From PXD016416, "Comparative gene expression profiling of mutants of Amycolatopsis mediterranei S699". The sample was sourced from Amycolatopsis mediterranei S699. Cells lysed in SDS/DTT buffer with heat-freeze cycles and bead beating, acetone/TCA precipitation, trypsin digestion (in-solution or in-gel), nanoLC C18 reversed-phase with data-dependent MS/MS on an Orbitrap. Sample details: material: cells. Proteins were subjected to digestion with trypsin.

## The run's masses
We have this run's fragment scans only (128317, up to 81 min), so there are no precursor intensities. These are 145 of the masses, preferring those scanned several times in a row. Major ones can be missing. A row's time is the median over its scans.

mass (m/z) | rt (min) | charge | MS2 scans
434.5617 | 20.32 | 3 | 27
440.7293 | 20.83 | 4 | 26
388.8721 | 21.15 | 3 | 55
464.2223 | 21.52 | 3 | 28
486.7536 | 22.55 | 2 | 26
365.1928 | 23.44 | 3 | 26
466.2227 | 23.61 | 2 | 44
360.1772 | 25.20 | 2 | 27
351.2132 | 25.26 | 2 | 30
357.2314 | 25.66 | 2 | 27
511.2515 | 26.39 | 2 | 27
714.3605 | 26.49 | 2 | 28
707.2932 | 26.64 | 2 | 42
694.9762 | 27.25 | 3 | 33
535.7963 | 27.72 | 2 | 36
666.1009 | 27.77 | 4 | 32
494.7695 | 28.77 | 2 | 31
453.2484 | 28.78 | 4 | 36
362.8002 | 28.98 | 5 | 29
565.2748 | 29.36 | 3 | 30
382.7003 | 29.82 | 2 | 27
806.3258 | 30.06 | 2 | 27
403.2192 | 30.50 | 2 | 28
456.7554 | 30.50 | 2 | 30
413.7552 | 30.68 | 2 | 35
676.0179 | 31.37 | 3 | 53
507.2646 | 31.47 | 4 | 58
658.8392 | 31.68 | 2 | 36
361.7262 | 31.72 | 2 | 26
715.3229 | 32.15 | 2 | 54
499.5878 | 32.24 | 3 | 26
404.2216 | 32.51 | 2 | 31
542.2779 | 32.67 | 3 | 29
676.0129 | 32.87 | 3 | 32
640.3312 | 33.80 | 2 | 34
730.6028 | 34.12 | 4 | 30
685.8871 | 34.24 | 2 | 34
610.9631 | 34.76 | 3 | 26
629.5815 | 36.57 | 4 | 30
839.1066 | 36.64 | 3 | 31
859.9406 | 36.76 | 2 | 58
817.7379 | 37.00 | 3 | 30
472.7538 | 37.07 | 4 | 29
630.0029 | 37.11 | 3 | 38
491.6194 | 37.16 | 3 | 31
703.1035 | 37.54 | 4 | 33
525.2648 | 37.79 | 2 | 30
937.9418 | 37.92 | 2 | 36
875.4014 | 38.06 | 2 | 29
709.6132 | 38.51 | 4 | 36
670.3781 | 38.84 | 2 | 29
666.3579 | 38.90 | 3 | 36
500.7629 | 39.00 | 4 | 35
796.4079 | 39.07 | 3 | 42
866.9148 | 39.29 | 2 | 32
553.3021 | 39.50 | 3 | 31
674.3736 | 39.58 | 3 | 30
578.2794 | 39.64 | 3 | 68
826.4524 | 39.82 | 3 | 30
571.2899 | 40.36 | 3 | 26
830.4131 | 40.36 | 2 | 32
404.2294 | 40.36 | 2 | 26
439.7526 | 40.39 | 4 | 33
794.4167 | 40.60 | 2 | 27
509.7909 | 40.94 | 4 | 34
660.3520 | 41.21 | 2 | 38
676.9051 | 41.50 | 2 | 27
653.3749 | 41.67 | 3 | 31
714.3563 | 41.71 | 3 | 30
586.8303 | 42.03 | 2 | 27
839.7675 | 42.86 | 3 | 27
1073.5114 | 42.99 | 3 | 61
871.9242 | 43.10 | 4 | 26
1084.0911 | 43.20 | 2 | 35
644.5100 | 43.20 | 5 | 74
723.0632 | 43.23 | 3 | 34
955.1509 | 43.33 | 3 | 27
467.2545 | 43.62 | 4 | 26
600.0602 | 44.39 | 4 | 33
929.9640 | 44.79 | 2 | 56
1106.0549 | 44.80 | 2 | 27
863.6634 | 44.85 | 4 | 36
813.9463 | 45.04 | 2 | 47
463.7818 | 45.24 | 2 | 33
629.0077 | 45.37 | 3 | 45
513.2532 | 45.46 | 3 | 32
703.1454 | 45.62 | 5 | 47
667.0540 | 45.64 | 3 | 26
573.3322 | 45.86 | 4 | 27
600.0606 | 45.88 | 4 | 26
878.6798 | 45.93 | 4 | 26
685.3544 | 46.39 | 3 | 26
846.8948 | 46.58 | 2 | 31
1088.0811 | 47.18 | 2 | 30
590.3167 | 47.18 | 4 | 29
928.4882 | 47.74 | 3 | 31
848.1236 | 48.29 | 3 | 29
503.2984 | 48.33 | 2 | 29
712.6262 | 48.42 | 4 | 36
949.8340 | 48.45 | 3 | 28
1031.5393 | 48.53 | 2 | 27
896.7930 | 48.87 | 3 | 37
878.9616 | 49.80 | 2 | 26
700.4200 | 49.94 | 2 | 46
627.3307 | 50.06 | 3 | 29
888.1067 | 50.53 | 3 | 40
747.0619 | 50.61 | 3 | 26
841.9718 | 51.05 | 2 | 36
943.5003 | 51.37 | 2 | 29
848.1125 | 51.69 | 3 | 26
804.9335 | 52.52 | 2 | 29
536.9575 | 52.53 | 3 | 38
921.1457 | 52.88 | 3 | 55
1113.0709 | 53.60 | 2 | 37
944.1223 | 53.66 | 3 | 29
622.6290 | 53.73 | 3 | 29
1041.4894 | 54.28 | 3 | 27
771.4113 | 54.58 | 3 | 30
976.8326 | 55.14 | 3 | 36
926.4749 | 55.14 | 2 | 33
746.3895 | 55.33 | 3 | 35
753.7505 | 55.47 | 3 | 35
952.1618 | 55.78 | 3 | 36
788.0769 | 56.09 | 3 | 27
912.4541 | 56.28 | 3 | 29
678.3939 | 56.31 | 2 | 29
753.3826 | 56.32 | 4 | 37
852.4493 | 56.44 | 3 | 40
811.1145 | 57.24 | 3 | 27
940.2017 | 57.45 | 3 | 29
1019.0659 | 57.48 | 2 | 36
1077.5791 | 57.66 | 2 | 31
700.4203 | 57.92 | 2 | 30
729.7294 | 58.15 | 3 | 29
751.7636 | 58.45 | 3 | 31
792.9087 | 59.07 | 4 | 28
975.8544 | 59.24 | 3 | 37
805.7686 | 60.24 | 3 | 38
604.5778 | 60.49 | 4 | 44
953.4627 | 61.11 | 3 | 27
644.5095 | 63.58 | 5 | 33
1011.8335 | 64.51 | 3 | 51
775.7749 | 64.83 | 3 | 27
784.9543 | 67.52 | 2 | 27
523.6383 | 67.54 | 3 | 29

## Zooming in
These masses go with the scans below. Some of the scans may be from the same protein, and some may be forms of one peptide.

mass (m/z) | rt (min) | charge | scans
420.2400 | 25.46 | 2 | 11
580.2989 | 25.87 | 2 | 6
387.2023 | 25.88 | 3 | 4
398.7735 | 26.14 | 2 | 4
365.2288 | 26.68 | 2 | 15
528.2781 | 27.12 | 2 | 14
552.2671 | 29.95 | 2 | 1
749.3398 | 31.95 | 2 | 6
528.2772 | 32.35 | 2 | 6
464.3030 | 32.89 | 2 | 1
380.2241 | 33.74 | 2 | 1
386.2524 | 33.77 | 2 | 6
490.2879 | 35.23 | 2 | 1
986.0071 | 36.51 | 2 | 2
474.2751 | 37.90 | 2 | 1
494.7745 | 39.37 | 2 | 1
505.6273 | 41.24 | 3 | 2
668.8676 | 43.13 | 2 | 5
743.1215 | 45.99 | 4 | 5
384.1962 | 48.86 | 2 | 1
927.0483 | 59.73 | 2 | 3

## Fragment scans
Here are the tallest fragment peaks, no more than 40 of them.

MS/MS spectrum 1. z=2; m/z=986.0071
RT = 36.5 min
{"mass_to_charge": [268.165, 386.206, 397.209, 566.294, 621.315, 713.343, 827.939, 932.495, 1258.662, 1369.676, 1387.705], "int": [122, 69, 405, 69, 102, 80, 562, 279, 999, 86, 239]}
Top hit: SAASPGIEPAGTPTITGTASGK (possible)
Fragment annotation: 268.165 internal-PGI; 397.209 internal-PGIE; 566.294 b7-H2O; 621.315 y7; 713.343 b8; 827.939 y18 2+; 932.495 y10; 1258.662 y14; 1369.676 y15-H2O; 1387.705 y15

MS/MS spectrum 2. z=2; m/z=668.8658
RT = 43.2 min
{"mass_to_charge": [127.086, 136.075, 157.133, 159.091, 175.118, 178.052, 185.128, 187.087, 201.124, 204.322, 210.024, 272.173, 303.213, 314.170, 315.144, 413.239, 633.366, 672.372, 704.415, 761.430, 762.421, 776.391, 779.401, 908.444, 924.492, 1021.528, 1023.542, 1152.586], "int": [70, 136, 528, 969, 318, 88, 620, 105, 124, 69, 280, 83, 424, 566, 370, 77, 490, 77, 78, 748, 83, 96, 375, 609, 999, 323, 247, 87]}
Top hit: ALEVYGAPVYVR (confident)
Fragment annotation: 136.075 imm. Y; 157.133 a2; 175.118 y1; 185.128 b2; 314.170 b3; 413.239 b4; 633.366 y5; 704.415 y6; 761.430 y7; 924.492 y8
Probable second peptide in the scan: GAWLEFDVDKR (2+), giving 303.213 y2; 315.144 b3; 779.401 y6; 908.444 y7; 1021.528 y8

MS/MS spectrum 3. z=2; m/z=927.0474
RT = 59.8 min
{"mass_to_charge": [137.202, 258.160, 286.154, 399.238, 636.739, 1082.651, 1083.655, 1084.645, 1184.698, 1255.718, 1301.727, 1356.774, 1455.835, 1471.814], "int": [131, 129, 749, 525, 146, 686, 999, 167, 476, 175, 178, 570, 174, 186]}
Top hit: VWLVTATPIELAAIISR (possible)
Fragment annotation: 258.160 a2; 286.154 b2; 399.238 b3; 1082.651 y10

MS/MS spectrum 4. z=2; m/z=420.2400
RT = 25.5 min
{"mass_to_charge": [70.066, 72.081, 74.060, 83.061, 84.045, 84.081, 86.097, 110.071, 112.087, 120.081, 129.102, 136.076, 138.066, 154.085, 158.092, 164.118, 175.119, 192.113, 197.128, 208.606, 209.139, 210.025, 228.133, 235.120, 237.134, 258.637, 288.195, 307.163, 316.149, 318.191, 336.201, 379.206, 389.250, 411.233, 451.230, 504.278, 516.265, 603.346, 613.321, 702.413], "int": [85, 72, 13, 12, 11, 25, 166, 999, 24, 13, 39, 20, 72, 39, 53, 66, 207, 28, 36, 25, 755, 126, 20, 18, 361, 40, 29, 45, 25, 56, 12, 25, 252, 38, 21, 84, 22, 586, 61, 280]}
Top hit: HVVDTLR (confident)
Fragment annotation: 72.081 imm. V; 74.060 imm. T; 86.097 imm. L/I; 110.071 imm. H; 112.087 imm. R-NH3; 158.092 y1-NH3; 175.119 y1; 209.139 a2; 237.134 b2; 316.149 internal-VDT; 318.191 b3-H2O; 336.201 b3; 389.250 y3; 411.233 p-H2O 2+; 451.230 b4; 504.278 y4; 603.346 y5; 702.413 y6

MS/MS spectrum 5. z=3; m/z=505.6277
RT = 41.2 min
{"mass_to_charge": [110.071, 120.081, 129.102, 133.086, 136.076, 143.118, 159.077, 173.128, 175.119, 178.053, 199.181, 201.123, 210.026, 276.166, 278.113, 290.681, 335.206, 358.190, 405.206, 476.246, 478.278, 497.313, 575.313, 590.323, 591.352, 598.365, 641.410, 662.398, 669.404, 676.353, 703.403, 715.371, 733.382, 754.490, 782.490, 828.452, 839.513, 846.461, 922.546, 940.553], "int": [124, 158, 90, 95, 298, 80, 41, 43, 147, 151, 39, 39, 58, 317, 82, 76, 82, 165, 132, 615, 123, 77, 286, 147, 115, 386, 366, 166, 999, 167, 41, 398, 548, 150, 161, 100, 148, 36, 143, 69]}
Top hit: RLGLTGALGTVAETR (confident)
Fragment annotation: 159.077 internal-TG; 173.128 internal-TV-CO; 175.119 y1; 201.123 internal-TV; 276.166 y2; 290.681 b6-H2O 2+; 335.206 b7 2+; 358.190 y7-H2O 2+; 405.206 y3; 476.246 y4; 575.313 y5; 598.365 b6; 641.410 a7; 669.404 b7; 676.353 y6; 715.371 y7-H2O; 733.382 y7; 754.490 a8; 782.490 b8; 828.452 y8-H2O; 839.513 b9; 846.461 y8; 922.546 b10-H2O; 940.553 b10

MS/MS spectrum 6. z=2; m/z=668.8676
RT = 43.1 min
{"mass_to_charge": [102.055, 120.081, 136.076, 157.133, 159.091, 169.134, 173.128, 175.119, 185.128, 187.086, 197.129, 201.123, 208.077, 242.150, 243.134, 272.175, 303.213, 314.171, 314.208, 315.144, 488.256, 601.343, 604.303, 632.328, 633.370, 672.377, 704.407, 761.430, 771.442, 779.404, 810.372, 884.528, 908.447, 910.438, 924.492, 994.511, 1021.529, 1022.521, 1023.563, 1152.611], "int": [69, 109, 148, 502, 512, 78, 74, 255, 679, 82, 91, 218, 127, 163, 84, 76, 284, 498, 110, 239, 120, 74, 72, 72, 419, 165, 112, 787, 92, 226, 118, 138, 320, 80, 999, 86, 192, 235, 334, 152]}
Same precursor as scan 2 and at about the same time. Shared peaks include that scan's b2, b3, y1, y5, y6, y7 and y8.
Top hit: ALEVYGAPVYVR (confident)
Fragment annotation: 102.055 imm. E; 136.076 imm. Y; 157.133 a2; 169.134 internal-PV-CO; 175.119 y1; 185.128 b2; 197.129 internal-PV; 243.134 internal-LE; 314.171 b3; 633.370 y5; 704.407 y6; 761.430 y7; 924.492 y8; 1023.563 y9; 1152.611 y10
Probable second peptide in the scan: GAWLEFDVDKR (2+), giving 303.213 y2; 315.144 b3; 779.404 y6; 908.447 y7; 1021.529 y8

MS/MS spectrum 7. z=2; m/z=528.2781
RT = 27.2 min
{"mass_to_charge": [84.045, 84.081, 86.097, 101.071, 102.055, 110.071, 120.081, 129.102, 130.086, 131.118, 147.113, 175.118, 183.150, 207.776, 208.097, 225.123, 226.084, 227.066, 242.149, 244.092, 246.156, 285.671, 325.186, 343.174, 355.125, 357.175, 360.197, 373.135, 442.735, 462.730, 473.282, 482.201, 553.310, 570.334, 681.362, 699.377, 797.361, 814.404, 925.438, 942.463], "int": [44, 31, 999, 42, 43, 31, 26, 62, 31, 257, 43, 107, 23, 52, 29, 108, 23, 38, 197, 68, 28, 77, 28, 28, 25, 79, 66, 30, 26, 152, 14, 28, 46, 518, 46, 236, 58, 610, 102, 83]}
Top hit: IQDEPINAR (confident)
Fragment annotation: 84.045 imm. E-H2O; 86.097 imm. L/I; 101.071 imm. Q; 102.055 imm. E; 175.118 y1; 225.123 b2-NH3; 242.149 b2; 244.092 internal-QD; 246.156 y2; 285.671 y5 2+; 325.186 internal-PIN; 343.174 y3-NH3; 355.125 internal-QDE-H2O; 357.175 b3; 360.197 y3; 373.135 internal-QDE; 462.730 y8-H2O 2+; 473.282 y4; 553.310 y5-NH3; 570.334 y5; 681.362 y6-H2O; 699.377 y6; 814.404 y7; 925.438 y8-NH3; 942.463 y8

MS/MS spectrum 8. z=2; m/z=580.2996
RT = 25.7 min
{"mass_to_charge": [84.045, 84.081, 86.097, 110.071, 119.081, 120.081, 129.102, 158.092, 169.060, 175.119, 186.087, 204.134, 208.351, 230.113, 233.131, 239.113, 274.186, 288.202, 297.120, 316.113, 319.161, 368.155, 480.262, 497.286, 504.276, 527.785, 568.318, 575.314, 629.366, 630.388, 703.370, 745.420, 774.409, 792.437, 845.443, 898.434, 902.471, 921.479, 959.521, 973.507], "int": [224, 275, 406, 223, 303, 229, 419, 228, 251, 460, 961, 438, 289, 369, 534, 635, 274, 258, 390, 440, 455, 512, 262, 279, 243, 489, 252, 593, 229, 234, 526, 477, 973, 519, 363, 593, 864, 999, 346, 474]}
Top hit: AEDVDKVEVR (probable)
Fragment annotation: 84.045 imm. E-H2O; 84.081 imm. K-NH3; 158.092 y1-NH3; 175.119 y1; 274.186 y2; 316.113 b3; 480.262 y8 2+; 630.388 y5; 745.420 y6; 959.521 y8
Probable second peptide in the scan: ANAGAAQASELR (2+), giving 186.087 b2; 288.202 y2; 504.276 y4; 575.314 y5; 703.370 y6; 774.409 y7; 845.443 y8; 902.471 y9; 973.507 y10

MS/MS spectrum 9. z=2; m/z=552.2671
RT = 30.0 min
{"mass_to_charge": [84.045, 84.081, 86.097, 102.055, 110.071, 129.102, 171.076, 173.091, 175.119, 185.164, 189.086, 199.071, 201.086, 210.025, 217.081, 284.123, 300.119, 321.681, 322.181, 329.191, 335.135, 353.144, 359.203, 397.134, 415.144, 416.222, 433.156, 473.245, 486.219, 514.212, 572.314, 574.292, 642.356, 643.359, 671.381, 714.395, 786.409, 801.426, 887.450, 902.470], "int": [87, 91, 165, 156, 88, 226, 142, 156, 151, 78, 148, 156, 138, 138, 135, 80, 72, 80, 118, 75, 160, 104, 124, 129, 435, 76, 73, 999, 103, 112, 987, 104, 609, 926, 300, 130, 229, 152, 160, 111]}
Top hit: ESTDVVGSGPR (probable)
Fragment annotation: 84.045 imm. E-H2O; 102.055 a1; 175.119 y1; 189.086 a2; 199.071 b2-H2O; 217.081 b2; 300.119 b3-H2O; 329.191 y3; 415.144 b4-H2O; 416.222 y4; 433.156 b4; 473.245 y5; 514.212 b5-H2O; 572.314 y6; 671.381 y7; 786.409 y8; 887.450 y9

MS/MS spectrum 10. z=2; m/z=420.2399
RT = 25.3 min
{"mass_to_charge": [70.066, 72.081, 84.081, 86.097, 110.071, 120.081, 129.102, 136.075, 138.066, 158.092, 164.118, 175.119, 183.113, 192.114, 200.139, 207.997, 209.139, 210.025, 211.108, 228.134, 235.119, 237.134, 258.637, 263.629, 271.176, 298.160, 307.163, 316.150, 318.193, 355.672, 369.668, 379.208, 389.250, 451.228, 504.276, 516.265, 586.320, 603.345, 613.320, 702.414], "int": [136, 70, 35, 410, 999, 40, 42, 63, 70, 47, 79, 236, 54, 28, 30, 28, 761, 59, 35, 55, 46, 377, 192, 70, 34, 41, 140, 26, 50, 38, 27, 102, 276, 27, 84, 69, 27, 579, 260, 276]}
The same precursor as scan 4 and at about the same time. Recurring here: that scan's b2, b4, y1, y3, y4, y5 and y6.
Top hit: HVVDTLR (confident)
Fragment annotation: 72.081 imm. V; 86.097 imm. L/I; 110.071 imm. H; 158.092 y1-NH3; 175.119 y1; 209.139 a2; 237.134 b2; 271.176 y2-NH3; 316.150 internal-VDT; 318.193 b3-H2O; 389.250 y3; 451.228 b4; 504.276 y4; 586.320 y5-NH3; 603.345 y5; 702.414 y6

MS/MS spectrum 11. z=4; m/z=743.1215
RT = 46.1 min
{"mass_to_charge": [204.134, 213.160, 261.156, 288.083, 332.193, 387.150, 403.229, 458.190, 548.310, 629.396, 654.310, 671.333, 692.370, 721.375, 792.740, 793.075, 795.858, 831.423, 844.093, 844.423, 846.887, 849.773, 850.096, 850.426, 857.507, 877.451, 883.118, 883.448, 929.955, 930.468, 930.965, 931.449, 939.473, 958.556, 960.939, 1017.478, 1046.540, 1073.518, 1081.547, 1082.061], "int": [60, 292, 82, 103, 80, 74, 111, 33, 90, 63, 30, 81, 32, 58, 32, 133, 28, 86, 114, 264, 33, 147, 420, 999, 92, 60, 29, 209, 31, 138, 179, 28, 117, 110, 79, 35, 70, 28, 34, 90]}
Top hit: not identified

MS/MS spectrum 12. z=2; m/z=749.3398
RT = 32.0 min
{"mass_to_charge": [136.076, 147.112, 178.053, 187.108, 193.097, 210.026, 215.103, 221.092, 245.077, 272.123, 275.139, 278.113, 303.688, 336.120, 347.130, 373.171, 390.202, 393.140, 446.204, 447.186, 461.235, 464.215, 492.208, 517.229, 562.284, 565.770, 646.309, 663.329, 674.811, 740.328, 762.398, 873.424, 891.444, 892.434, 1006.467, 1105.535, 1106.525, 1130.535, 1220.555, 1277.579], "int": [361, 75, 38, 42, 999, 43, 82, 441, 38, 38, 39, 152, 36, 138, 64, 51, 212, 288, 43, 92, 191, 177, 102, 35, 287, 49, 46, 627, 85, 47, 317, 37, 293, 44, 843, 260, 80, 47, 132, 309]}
Top hit: GYGDVDEVTTANEK (confident)
Fragment annotation: 136.076 imm. Y; 147.112 y1; 187.108 internal-DV-CO; 193.097 a2; 215.103 internal-DV; 221.092 b2; 245.077 internal-DE; 272.123 internal-GDV; 278.113 b3; 336.120 internal-YGD; 373.171 y3-NH3; 390.202 y3; 393.140 b4; 461.235 y4; 464.215 a5; 492.208 b5; 562.284 y5; 646.309 y6-NH3; 663.329 y6; 740.328 p-H2O 2+; 762.398 y7; 873.424 y8-H2O; 891.444 y8; 1006.467 y9; 1105.535 y10; 1220.555 y11; 1277.579 y12

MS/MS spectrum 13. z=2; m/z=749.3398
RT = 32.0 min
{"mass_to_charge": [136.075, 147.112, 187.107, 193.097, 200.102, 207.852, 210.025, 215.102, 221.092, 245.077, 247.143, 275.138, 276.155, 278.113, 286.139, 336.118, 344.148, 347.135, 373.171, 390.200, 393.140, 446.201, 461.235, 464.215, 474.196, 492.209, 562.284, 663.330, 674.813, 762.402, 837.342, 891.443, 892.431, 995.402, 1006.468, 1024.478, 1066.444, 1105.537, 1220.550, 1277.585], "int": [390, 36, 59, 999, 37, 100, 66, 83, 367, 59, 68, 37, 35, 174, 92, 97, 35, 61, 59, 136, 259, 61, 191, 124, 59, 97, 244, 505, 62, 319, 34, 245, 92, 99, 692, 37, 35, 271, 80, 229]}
The same precursor as scan 12 and at about the same time. The peaks in common include scan 12's y4, y5, y6, y7, y8, y9, y10 and y12.
Top hit: GYGDVDEVTTANEK (confident)
Fragment annotation: 136.075 imm. Y; 147.112 y1; 187.107 internal-DV-CO; 193.097 a2; 215.102 internal-DV; 221.092 b2; 245.077 internal-DE; 276.155 y2; 278.113 b3; 336.118 internal-YGD; 373.171 y3-NH3; 390.200 y3; 393.140 b4; 461.235 y4; 464.215 a5; 474.196 b5-H2O; 492.209 b5; 562.284 y5; 663.330 y6; 762.402 y7; 891.443 y8; 1006.468 y9; 1105.537 y10; 1277.585 y12

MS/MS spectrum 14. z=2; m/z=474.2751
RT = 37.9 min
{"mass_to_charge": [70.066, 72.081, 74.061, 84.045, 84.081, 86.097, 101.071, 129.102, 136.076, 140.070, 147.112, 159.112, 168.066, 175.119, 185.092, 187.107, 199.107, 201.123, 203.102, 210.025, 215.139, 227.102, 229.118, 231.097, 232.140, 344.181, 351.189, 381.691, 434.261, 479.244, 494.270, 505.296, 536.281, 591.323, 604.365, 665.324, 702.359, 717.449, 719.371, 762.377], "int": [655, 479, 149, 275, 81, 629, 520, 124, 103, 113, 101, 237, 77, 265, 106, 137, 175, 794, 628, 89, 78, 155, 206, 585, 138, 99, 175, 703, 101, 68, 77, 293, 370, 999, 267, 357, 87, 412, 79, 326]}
Top hit: TELVASSIK (confident)
Fragment annotation: 72.081 imm. V; 74.061 a1; 84.045 imm. E-H2O; 84.081 imm. K-NH3; 86.097 imm. L/I; 129.102 y1-H2O; 147.112 y1; 203.102 a2; 231.097 b2; 344.181 b3; 434.261 y4; 505.296 y5; 604.365 y6; 717.449 y7

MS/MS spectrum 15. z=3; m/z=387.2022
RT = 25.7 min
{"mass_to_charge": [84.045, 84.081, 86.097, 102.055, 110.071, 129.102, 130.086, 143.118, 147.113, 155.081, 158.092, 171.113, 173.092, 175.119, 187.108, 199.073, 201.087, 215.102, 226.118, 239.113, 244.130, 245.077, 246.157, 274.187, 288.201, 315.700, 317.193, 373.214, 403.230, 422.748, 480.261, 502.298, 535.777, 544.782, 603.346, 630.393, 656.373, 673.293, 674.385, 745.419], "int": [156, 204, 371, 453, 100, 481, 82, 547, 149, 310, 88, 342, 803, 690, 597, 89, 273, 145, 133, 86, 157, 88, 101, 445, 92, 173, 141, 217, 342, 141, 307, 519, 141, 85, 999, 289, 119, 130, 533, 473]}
Same neutral mass as scan 8, in a different charge state and at about the same time. The peaks in common include scan 8's y1, y2, y5, y6 and y8 2+.
Top hit: AEDVDKVEVR (confident)
Fragment annotation: 84.045 imm. E-H2O; 84.081 imm. K-NH3; 102.055 imm. E; 158.092 y1-NH3; 173.092 a2; 175.119 y1; 187.108 internal-DV-CO; 201.087 b2; 215.102 internal-DV; 244.130 internal-DK; 245.077 internal-ED; 274.187 y2; 315.700 y5 2+; 373.214 y6 2+; 403.230 y3; 422.748 y7 2+; 480.261 y8 2+; 502.298 y4; 535.777 y9-H2O 2+; 544.782 y9 2+; 630.393 y5; 745.419 y6

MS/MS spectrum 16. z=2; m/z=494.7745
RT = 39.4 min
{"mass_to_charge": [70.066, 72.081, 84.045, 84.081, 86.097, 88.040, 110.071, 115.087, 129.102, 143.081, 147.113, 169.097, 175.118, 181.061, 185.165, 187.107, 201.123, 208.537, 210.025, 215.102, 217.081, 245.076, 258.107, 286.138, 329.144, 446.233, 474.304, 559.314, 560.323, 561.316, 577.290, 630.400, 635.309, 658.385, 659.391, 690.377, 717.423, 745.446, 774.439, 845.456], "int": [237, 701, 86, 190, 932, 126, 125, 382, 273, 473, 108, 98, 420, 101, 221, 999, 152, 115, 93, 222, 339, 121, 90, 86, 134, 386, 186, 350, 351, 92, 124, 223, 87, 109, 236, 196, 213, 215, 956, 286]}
Top hit: DVGSGVSVIR (confident)
Fragment annotation: 72.081 imm. V; 86.097 imm. L/I; 88.040 a1; 175.118 y1; 187.107 a2; 215.102 b2; 474.304 y4; 630.400 y6; 717.423 y7; 774.439 y8

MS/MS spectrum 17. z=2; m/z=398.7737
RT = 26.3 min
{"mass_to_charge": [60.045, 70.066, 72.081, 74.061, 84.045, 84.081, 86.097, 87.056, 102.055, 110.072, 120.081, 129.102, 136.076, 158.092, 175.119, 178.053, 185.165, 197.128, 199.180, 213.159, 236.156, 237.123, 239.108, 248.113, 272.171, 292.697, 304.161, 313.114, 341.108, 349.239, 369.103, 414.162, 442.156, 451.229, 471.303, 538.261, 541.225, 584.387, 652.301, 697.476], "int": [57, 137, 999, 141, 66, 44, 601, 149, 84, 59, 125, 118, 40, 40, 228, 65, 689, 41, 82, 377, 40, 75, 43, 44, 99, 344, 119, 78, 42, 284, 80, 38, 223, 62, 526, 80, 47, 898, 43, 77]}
Top hit: VLLAKPR (confident)
Fragment annotation: 70.066 imm. P; 72.081 imm. V; 84.081 imm. K-NH3; 86.097 imm. L/I; 158.092 y1-NH3; 175.119 y1; 185.165 a2; 213.159 b2; 236.156 y4 2+; 272.171 y2; 292.697 y5 2+; 349.239 y6 2+; 471.303 y4; 584.387 y5; 697.476 y6

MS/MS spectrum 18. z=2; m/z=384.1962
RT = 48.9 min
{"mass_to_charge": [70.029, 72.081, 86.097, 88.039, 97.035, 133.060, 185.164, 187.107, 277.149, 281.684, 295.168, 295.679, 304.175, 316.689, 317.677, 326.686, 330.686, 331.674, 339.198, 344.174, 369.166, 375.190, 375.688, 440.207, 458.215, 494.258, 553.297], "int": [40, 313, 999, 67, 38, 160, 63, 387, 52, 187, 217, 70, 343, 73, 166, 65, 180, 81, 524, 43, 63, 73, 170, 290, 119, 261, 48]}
Top hit: no peptide assigned

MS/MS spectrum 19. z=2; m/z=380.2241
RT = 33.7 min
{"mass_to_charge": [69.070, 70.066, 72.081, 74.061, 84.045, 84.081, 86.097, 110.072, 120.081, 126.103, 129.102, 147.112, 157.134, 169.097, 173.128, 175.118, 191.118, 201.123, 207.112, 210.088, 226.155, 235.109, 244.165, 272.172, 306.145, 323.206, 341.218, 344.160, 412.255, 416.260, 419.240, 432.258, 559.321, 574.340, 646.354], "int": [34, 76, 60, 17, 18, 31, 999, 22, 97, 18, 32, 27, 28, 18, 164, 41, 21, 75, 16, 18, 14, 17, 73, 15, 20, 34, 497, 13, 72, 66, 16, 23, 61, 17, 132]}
Top hit: ISFAPPK (confident)
Fragment annotation: 70.066 imm. P; 84.081 imm. K-NH3; 86.097 imm. L/I; 120.081 imm. F; 129.102 y1-H2O; 147.112 y1; 169.097 internal-AP; 173.128 a2; 201.123 b2; 207.112 internal-SF-CO; 226.155 y2-H2O; 235.109 internal-SF; 244.165 y2; 306.145 internal-SFA; 323.206 y3-H2O; 341.218 y3; 412.255 y4; 559.321 y5; 646.354 y6

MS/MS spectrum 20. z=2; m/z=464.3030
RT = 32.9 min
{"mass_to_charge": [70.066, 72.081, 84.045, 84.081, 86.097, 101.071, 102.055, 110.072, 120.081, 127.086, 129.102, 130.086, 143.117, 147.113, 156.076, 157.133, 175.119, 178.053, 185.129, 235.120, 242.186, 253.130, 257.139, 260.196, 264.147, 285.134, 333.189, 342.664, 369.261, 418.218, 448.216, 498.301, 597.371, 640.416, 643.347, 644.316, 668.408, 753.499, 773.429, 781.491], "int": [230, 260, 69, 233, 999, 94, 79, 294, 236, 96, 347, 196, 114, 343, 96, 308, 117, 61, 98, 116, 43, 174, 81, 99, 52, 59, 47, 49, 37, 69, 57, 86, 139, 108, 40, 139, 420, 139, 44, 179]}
Top hit: RLVEVALK (confident)
Fragment annotation: 72.081 imm. V; 84.045 imm. E-H2O; 84.081 imm. K-NH3; 86.097 imm. L/I; 102.055 imm. E; 129.102 y1-H2O; 130.086 y1-NH3; 147.113 y1; 157.133 internal-AL-CO; 185.129 internal-AL; 242.186 y2-H2O; 260.196 y2; 369.261 b3; 498.301 b4; 597.371 b5; 640.416 a6; 668.408 b6; 753.499 a7; 781.491 b7

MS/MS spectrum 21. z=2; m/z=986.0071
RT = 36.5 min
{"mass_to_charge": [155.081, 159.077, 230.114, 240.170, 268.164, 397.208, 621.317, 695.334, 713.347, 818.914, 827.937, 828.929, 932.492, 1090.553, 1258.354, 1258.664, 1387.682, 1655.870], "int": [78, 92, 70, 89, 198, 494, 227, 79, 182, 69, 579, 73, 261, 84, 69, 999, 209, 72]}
Top hit: SAASPGIEPAGTPTITGTASGK (probable)
Fragment annotation: 155.081 internal-PG; 159.077 b2; 230.114 b3; 268.164 internal-PGI; 397.208 internal-PGIE; 621.317 y7; 695.334 b8-H2O; 713.347 b8; 827.937 y18 2+; 1258.664 y14

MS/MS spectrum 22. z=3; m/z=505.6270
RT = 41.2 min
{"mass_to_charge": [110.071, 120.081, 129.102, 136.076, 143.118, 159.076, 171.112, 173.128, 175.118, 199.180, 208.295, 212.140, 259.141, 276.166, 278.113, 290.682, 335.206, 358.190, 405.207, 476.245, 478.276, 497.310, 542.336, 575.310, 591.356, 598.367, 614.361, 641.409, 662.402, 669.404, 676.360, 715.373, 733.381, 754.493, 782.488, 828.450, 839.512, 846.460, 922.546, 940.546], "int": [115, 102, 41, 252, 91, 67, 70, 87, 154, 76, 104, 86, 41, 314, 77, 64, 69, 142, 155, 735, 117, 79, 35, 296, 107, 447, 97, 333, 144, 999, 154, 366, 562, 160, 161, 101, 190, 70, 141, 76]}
Same precursor as scan 5 and at about the same time. The peaks in common include that scan's y1, y2, y3, y4, y5, y6, y7 and y8.
Top hit: RLGLTGALGTVAETR (confident)
Fragment annotation: 143.118 internal-LG-CO; 159.076 internal-TG; 171.112 internal-LG; 175.118 y1; 212.140 b4-NH3 2+; 259.141 y2-NH3; 276.166 y2; 290.682 b6-H2O 2+; 335.206 b7 2+; 358.190 y7-H2O 2+; 405.207 y3; 476.245 y4; 575.310 y5; 598.367 b6; 641.409 a7; 669.404 b7; 676.360 y6; 715.373 y7-H2O; 733.381 y7; 754.493 a8; 782.488 b8; 828.450 y8-H2O; 839.512 b9; 846.460 y8; 922.546 b10-H2O; 940.546 b10

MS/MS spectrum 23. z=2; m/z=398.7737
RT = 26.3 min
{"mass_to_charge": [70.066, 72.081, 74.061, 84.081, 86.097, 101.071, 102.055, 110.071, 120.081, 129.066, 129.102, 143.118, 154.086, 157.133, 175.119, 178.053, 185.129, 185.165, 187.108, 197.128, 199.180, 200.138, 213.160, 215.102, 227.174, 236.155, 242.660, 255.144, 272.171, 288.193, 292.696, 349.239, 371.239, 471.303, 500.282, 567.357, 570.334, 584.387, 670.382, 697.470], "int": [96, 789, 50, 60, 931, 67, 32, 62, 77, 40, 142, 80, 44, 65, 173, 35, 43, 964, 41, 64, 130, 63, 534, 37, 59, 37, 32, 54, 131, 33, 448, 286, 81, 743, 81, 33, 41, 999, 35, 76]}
Same precursor as scan 17 and at about the same time. Shared peaks include scan 17's y1, y2, y4, y4 2+, y5, y5 2+, y6 and y6 2+.
Top hit: VLLAKPR (confident)
Fragment annotation: 70.066 imm. P; 72.081 imm. V; 84.081 imm. K-NH3; 86.097 imm. L/I; 157.133 internal-LA-CO; 175.119 y1; 185.129 internal-LA; 185.165 a2; 199.180 internal-LL-CO; 200.138 internal-AK; 213.160 b2; 227.174 internal-LL; 236.155 y4 2+; 255.144 y2-NH3; 272.171 y2; 292.696 y5 2+; 349.239 y6 2+; 471.303 y4; 567.357 y5-NH3; 584.387 y5; 697.470 y6

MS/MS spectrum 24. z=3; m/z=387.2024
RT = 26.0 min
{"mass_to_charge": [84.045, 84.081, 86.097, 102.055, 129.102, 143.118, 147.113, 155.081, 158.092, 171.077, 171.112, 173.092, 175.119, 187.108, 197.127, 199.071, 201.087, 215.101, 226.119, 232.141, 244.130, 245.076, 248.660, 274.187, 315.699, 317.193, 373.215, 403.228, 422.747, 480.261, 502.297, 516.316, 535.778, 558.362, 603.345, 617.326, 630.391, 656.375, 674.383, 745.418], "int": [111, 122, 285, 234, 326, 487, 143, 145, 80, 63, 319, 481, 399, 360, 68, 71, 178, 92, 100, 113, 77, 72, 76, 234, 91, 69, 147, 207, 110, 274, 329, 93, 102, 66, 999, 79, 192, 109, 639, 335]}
The same precursor as scan 15 and at about the same time. Recurring here: scan 15's y3, y4, y5, y5 2+, y6, y6 2+, y7 2+ and y8 2+.
Top hit: AEDVDKVEVR (confident)
Fragment annotation: 84.045 imm. E-H2O; 84.081 imm. K-NH3; 102.055 imm. E; 158.092 y1-NH3; 173.092 a2; 175.119 y1; 201.087 b2; 274.187 y2; 315.699 y5 2+; 373.215 y6 2+; 403.228 y3; 422.747 y7 2+; 480.261 y8 2+; 502.297 y4; 535.778 y9-H2O 2+; 630.391 y5; 745.418 y6

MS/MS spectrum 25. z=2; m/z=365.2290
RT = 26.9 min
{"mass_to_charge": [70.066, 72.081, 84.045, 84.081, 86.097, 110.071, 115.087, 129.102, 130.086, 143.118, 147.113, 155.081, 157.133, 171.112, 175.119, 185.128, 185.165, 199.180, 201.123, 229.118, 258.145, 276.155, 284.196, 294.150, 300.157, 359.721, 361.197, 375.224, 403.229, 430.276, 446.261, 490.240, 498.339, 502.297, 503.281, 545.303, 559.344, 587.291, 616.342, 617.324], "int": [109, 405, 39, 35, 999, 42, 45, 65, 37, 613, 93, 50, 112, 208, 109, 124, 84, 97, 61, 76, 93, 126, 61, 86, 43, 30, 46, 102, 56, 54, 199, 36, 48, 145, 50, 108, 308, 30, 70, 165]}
Top hit: AVIAVEK (confident)
Fragment annotation: 72.081 imm. V; 84.045 imm. E-H2O; 84.081 imm. K-NH3; 86.097 imm. L/I; 129.102 y1-H2O; 130.086 y1-NH3; 143.118 a2; 147.113 y1; 157.133 internal-IA-CO; 171.112 b2; 185.128 internal-IA; 201.123 internal-VE-CO; 229.118 internal-VE; 258.145 y2-H2O; 276.155 y2; 284.196 b3; 300.157 internal-AVE; 375.224 y3; 446.261 y4; 559.344 y5

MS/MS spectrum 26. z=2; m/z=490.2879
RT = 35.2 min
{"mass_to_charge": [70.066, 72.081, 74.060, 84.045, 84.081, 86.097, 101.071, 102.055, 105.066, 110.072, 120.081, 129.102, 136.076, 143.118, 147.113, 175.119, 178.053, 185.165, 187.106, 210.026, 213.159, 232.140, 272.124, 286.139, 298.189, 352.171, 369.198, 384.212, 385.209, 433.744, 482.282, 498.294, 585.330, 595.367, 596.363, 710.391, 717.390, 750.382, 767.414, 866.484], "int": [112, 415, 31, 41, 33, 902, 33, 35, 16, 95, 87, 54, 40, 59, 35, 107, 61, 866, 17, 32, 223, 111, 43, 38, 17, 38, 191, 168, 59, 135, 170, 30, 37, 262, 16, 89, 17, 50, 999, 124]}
Top hit: LVGDLLHGR (confident)
Fragment annotation: 72.081 imm. V; 86.097 imm. L/I; 110.072 imm. H; 175.119 y1; 185.165 a2; 213.159 b2; 232.140 y2; 272.124 internal-VGD; 286.139 internal-GDL; 298.189 y5 2+; 352.171 y3-NH3; 369.198 y3; 384.212 y7 2+; 385.209 b4; 433.744 y8 2+; 482.282 y4; 498.294 b5; 595.367 y5; 710.391 y6; 750.382 y7-NH3; 767.414 y7; 866.484 y8

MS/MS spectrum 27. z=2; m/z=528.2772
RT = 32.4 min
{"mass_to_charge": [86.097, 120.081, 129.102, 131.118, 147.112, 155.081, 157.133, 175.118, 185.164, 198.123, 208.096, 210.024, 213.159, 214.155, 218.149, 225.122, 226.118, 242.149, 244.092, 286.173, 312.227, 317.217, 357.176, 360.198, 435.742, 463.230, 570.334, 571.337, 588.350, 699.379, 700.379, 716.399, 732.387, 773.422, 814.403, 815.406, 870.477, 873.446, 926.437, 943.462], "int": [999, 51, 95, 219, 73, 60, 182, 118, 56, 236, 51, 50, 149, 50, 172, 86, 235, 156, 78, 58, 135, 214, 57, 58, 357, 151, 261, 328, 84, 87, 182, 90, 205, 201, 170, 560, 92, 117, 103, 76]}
The same precursor as scan 7, but 5 min later. Shared peaks include scan 7's b2, b3, y1, y3, y5, y6 and y7.
Top hit: IQDEPINAR (confident)
Fragment annotation: 86.097 imm. L/I; 175.118 y1; 214.155 a2; 225.122 b2-NH3; 242.149 b2; 357.176 b3; 360.198 y3; 570.334 y5; 699.379 y6; 814.403 y7

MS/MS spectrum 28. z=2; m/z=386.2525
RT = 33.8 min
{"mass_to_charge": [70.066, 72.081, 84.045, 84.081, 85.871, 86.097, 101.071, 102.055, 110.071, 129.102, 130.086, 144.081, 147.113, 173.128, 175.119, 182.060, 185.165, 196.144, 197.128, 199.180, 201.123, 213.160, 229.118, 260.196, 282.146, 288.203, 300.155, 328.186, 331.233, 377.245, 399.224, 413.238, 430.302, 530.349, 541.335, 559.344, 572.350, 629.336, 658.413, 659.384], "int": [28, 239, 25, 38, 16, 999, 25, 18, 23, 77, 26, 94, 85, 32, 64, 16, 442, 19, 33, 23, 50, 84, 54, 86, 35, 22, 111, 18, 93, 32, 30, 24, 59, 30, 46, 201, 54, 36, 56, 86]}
Against scan 20, the neutral mass is about 156.10 Da lighter. The peaks in common include that scan's y1 and y2. Shifted by that mass: scan 20's b3 to 213.160 (b2 here).
Top hit: LVEVALK (confident)
Fragment annotation: 72.081 imm. V; 84.045 imm. E-H2O; 84.081 imm. K-NH3; 86.097 imm. L/I; 102.055 imm. E; 129.102 y1-H2O; 130.086 y1-NH3; 147.113 y1; 185.165 a2; 201.123 internal-VE-CO; 213.160 b2; 229.118 internal-VE; 260.196 y2; 282.146 internal-EVA-H2O; 300.155 internal-EVA; 328.186 internal-VEV; 331.233 y3; 377.245 p-H2O 2+; 399.224 internal-VEVA; 413.238 internal-EVAL; 430.302 y4; 541.335 y5-H2O; 559.344 y5; 658.413 y6

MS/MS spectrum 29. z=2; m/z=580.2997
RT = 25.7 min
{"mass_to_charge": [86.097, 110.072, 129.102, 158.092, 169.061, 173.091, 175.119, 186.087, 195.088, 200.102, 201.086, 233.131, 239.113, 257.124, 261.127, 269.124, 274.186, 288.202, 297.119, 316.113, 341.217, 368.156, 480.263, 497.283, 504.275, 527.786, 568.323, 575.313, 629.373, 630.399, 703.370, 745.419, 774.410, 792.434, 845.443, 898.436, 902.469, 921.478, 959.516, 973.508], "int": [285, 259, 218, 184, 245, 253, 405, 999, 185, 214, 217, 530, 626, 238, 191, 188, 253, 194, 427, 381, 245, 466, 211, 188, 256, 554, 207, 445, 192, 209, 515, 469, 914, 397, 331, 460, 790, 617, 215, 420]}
Same neutral mass as scan 15, in a different charge state and at about the same time. Shared peaks include that scan's b2, y1, y2, y5, y6 and y8 2+.
Top hit: AEDVDKVEVR (probable)
Fragment annotation: 158.092 y1-NH3; 173.091 a2; 175.119 y1; 201.086 b2; 274.186 y2; 316.113 b3; 480.263 y8 2+; 630.399 y5; 745.419 y6; 959.516 y8
Probable second peptide in the scan: ANAGAAQASELR (2+), giving 186.087 b2; 257.124 b3; 288.202 y2; 504.275 y4; 575.313 y5; 703.370 y6; 774.410 y7; 845.443 y8; 902.469 y9; 973.508 y10

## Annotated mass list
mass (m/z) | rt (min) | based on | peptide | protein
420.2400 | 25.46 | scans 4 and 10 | HVVDTLR | ispH
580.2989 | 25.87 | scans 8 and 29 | AEDVDKVEVR | ispH
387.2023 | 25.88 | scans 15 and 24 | AEDVDKVEVR | ispH
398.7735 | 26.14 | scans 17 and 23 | VLLAKPR | ispH
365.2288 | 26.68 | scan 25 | AVIAVEK | ispH
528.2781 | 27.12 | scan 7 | IQDEPINAR | nuoB
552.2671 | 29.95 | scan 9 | ESTDVVGSGPR | Cupin 2 conserved barrel domain protein (A0A9R0UCU7)
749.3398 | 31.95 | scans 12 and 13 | GYGDVDEVTTANEK | ispH
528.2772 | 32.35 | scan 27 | IQDEPINAR | nuoB
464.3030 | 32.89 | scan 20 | RLVEVALK | ispH
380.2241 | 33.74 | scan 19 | ISFAPPK | ispH
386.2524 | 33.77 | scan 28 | LVEVALK | ispH
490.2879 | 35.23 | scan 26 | LVGDLLHGR | Phosphoserine phosphatase (A0A9R0NQW7)
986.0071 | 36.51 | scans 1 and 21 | SAASPGIEPAGTPTITGTASGK | ispH
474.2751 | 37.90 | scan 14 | TELVASSIK | nuoB
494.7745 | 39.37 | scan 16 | DVGSGVSVIR | Cupin 2 conserved barrel domain protein (A0A9R0UCU7)
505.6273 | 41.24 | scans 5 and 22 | RLGLTGALGTVAETR | Phosphoserine phosphatase (A0A9R0NQW7)
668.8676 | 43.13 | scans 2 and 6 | ALEVYGAPVYVR | ispH
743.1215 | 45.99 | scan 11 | unknown | -
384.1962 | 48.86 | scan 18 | unknown | -
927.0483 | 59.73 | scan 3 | VWLVTATPIELAAIISR (uncertain) | Phosphoserine phosphatase (A0A9R0NQW7), if the peptide is right

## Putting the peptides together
- Scans 2, 4, 6, 8, 10, 12, 13, 15, 17, 19, 20, 21, 23, 24, 25, 28 and 29: 10 peptides of 4-hydroxy-3-methylbut-2-enyl diphosphate reductase (ispH, A0A9R0P5P7). These scans cover residues 2-23, 25-31, 40-58, 66-72, 166-175, 249-256 and 306-326 of its 331 residues. Scan 1 may belong here too.
- Scans 5, 22 and 26: 2 peptides of Phosphoserine phosphatase (RAM_02430, A0A9R0NQW7). These scans cover residues 144-158 and 166-174 of its 269 residues. Scan 3 may belong here too.
- Scans 7, 14 and 27: 2 peptides of NADH-quinone oxidoreductase subunit B (nuoB, A0A9R0U5Y9). These scans cover residues 150-158 and 170-178 of its 182 residues.
- Scans 9 and 16: 2 peptides of Cupin 2 conserved barrel domain protein (RAM_38590, A0A9R0UCU7). These scans cover residues 11-31 of its 100 residues.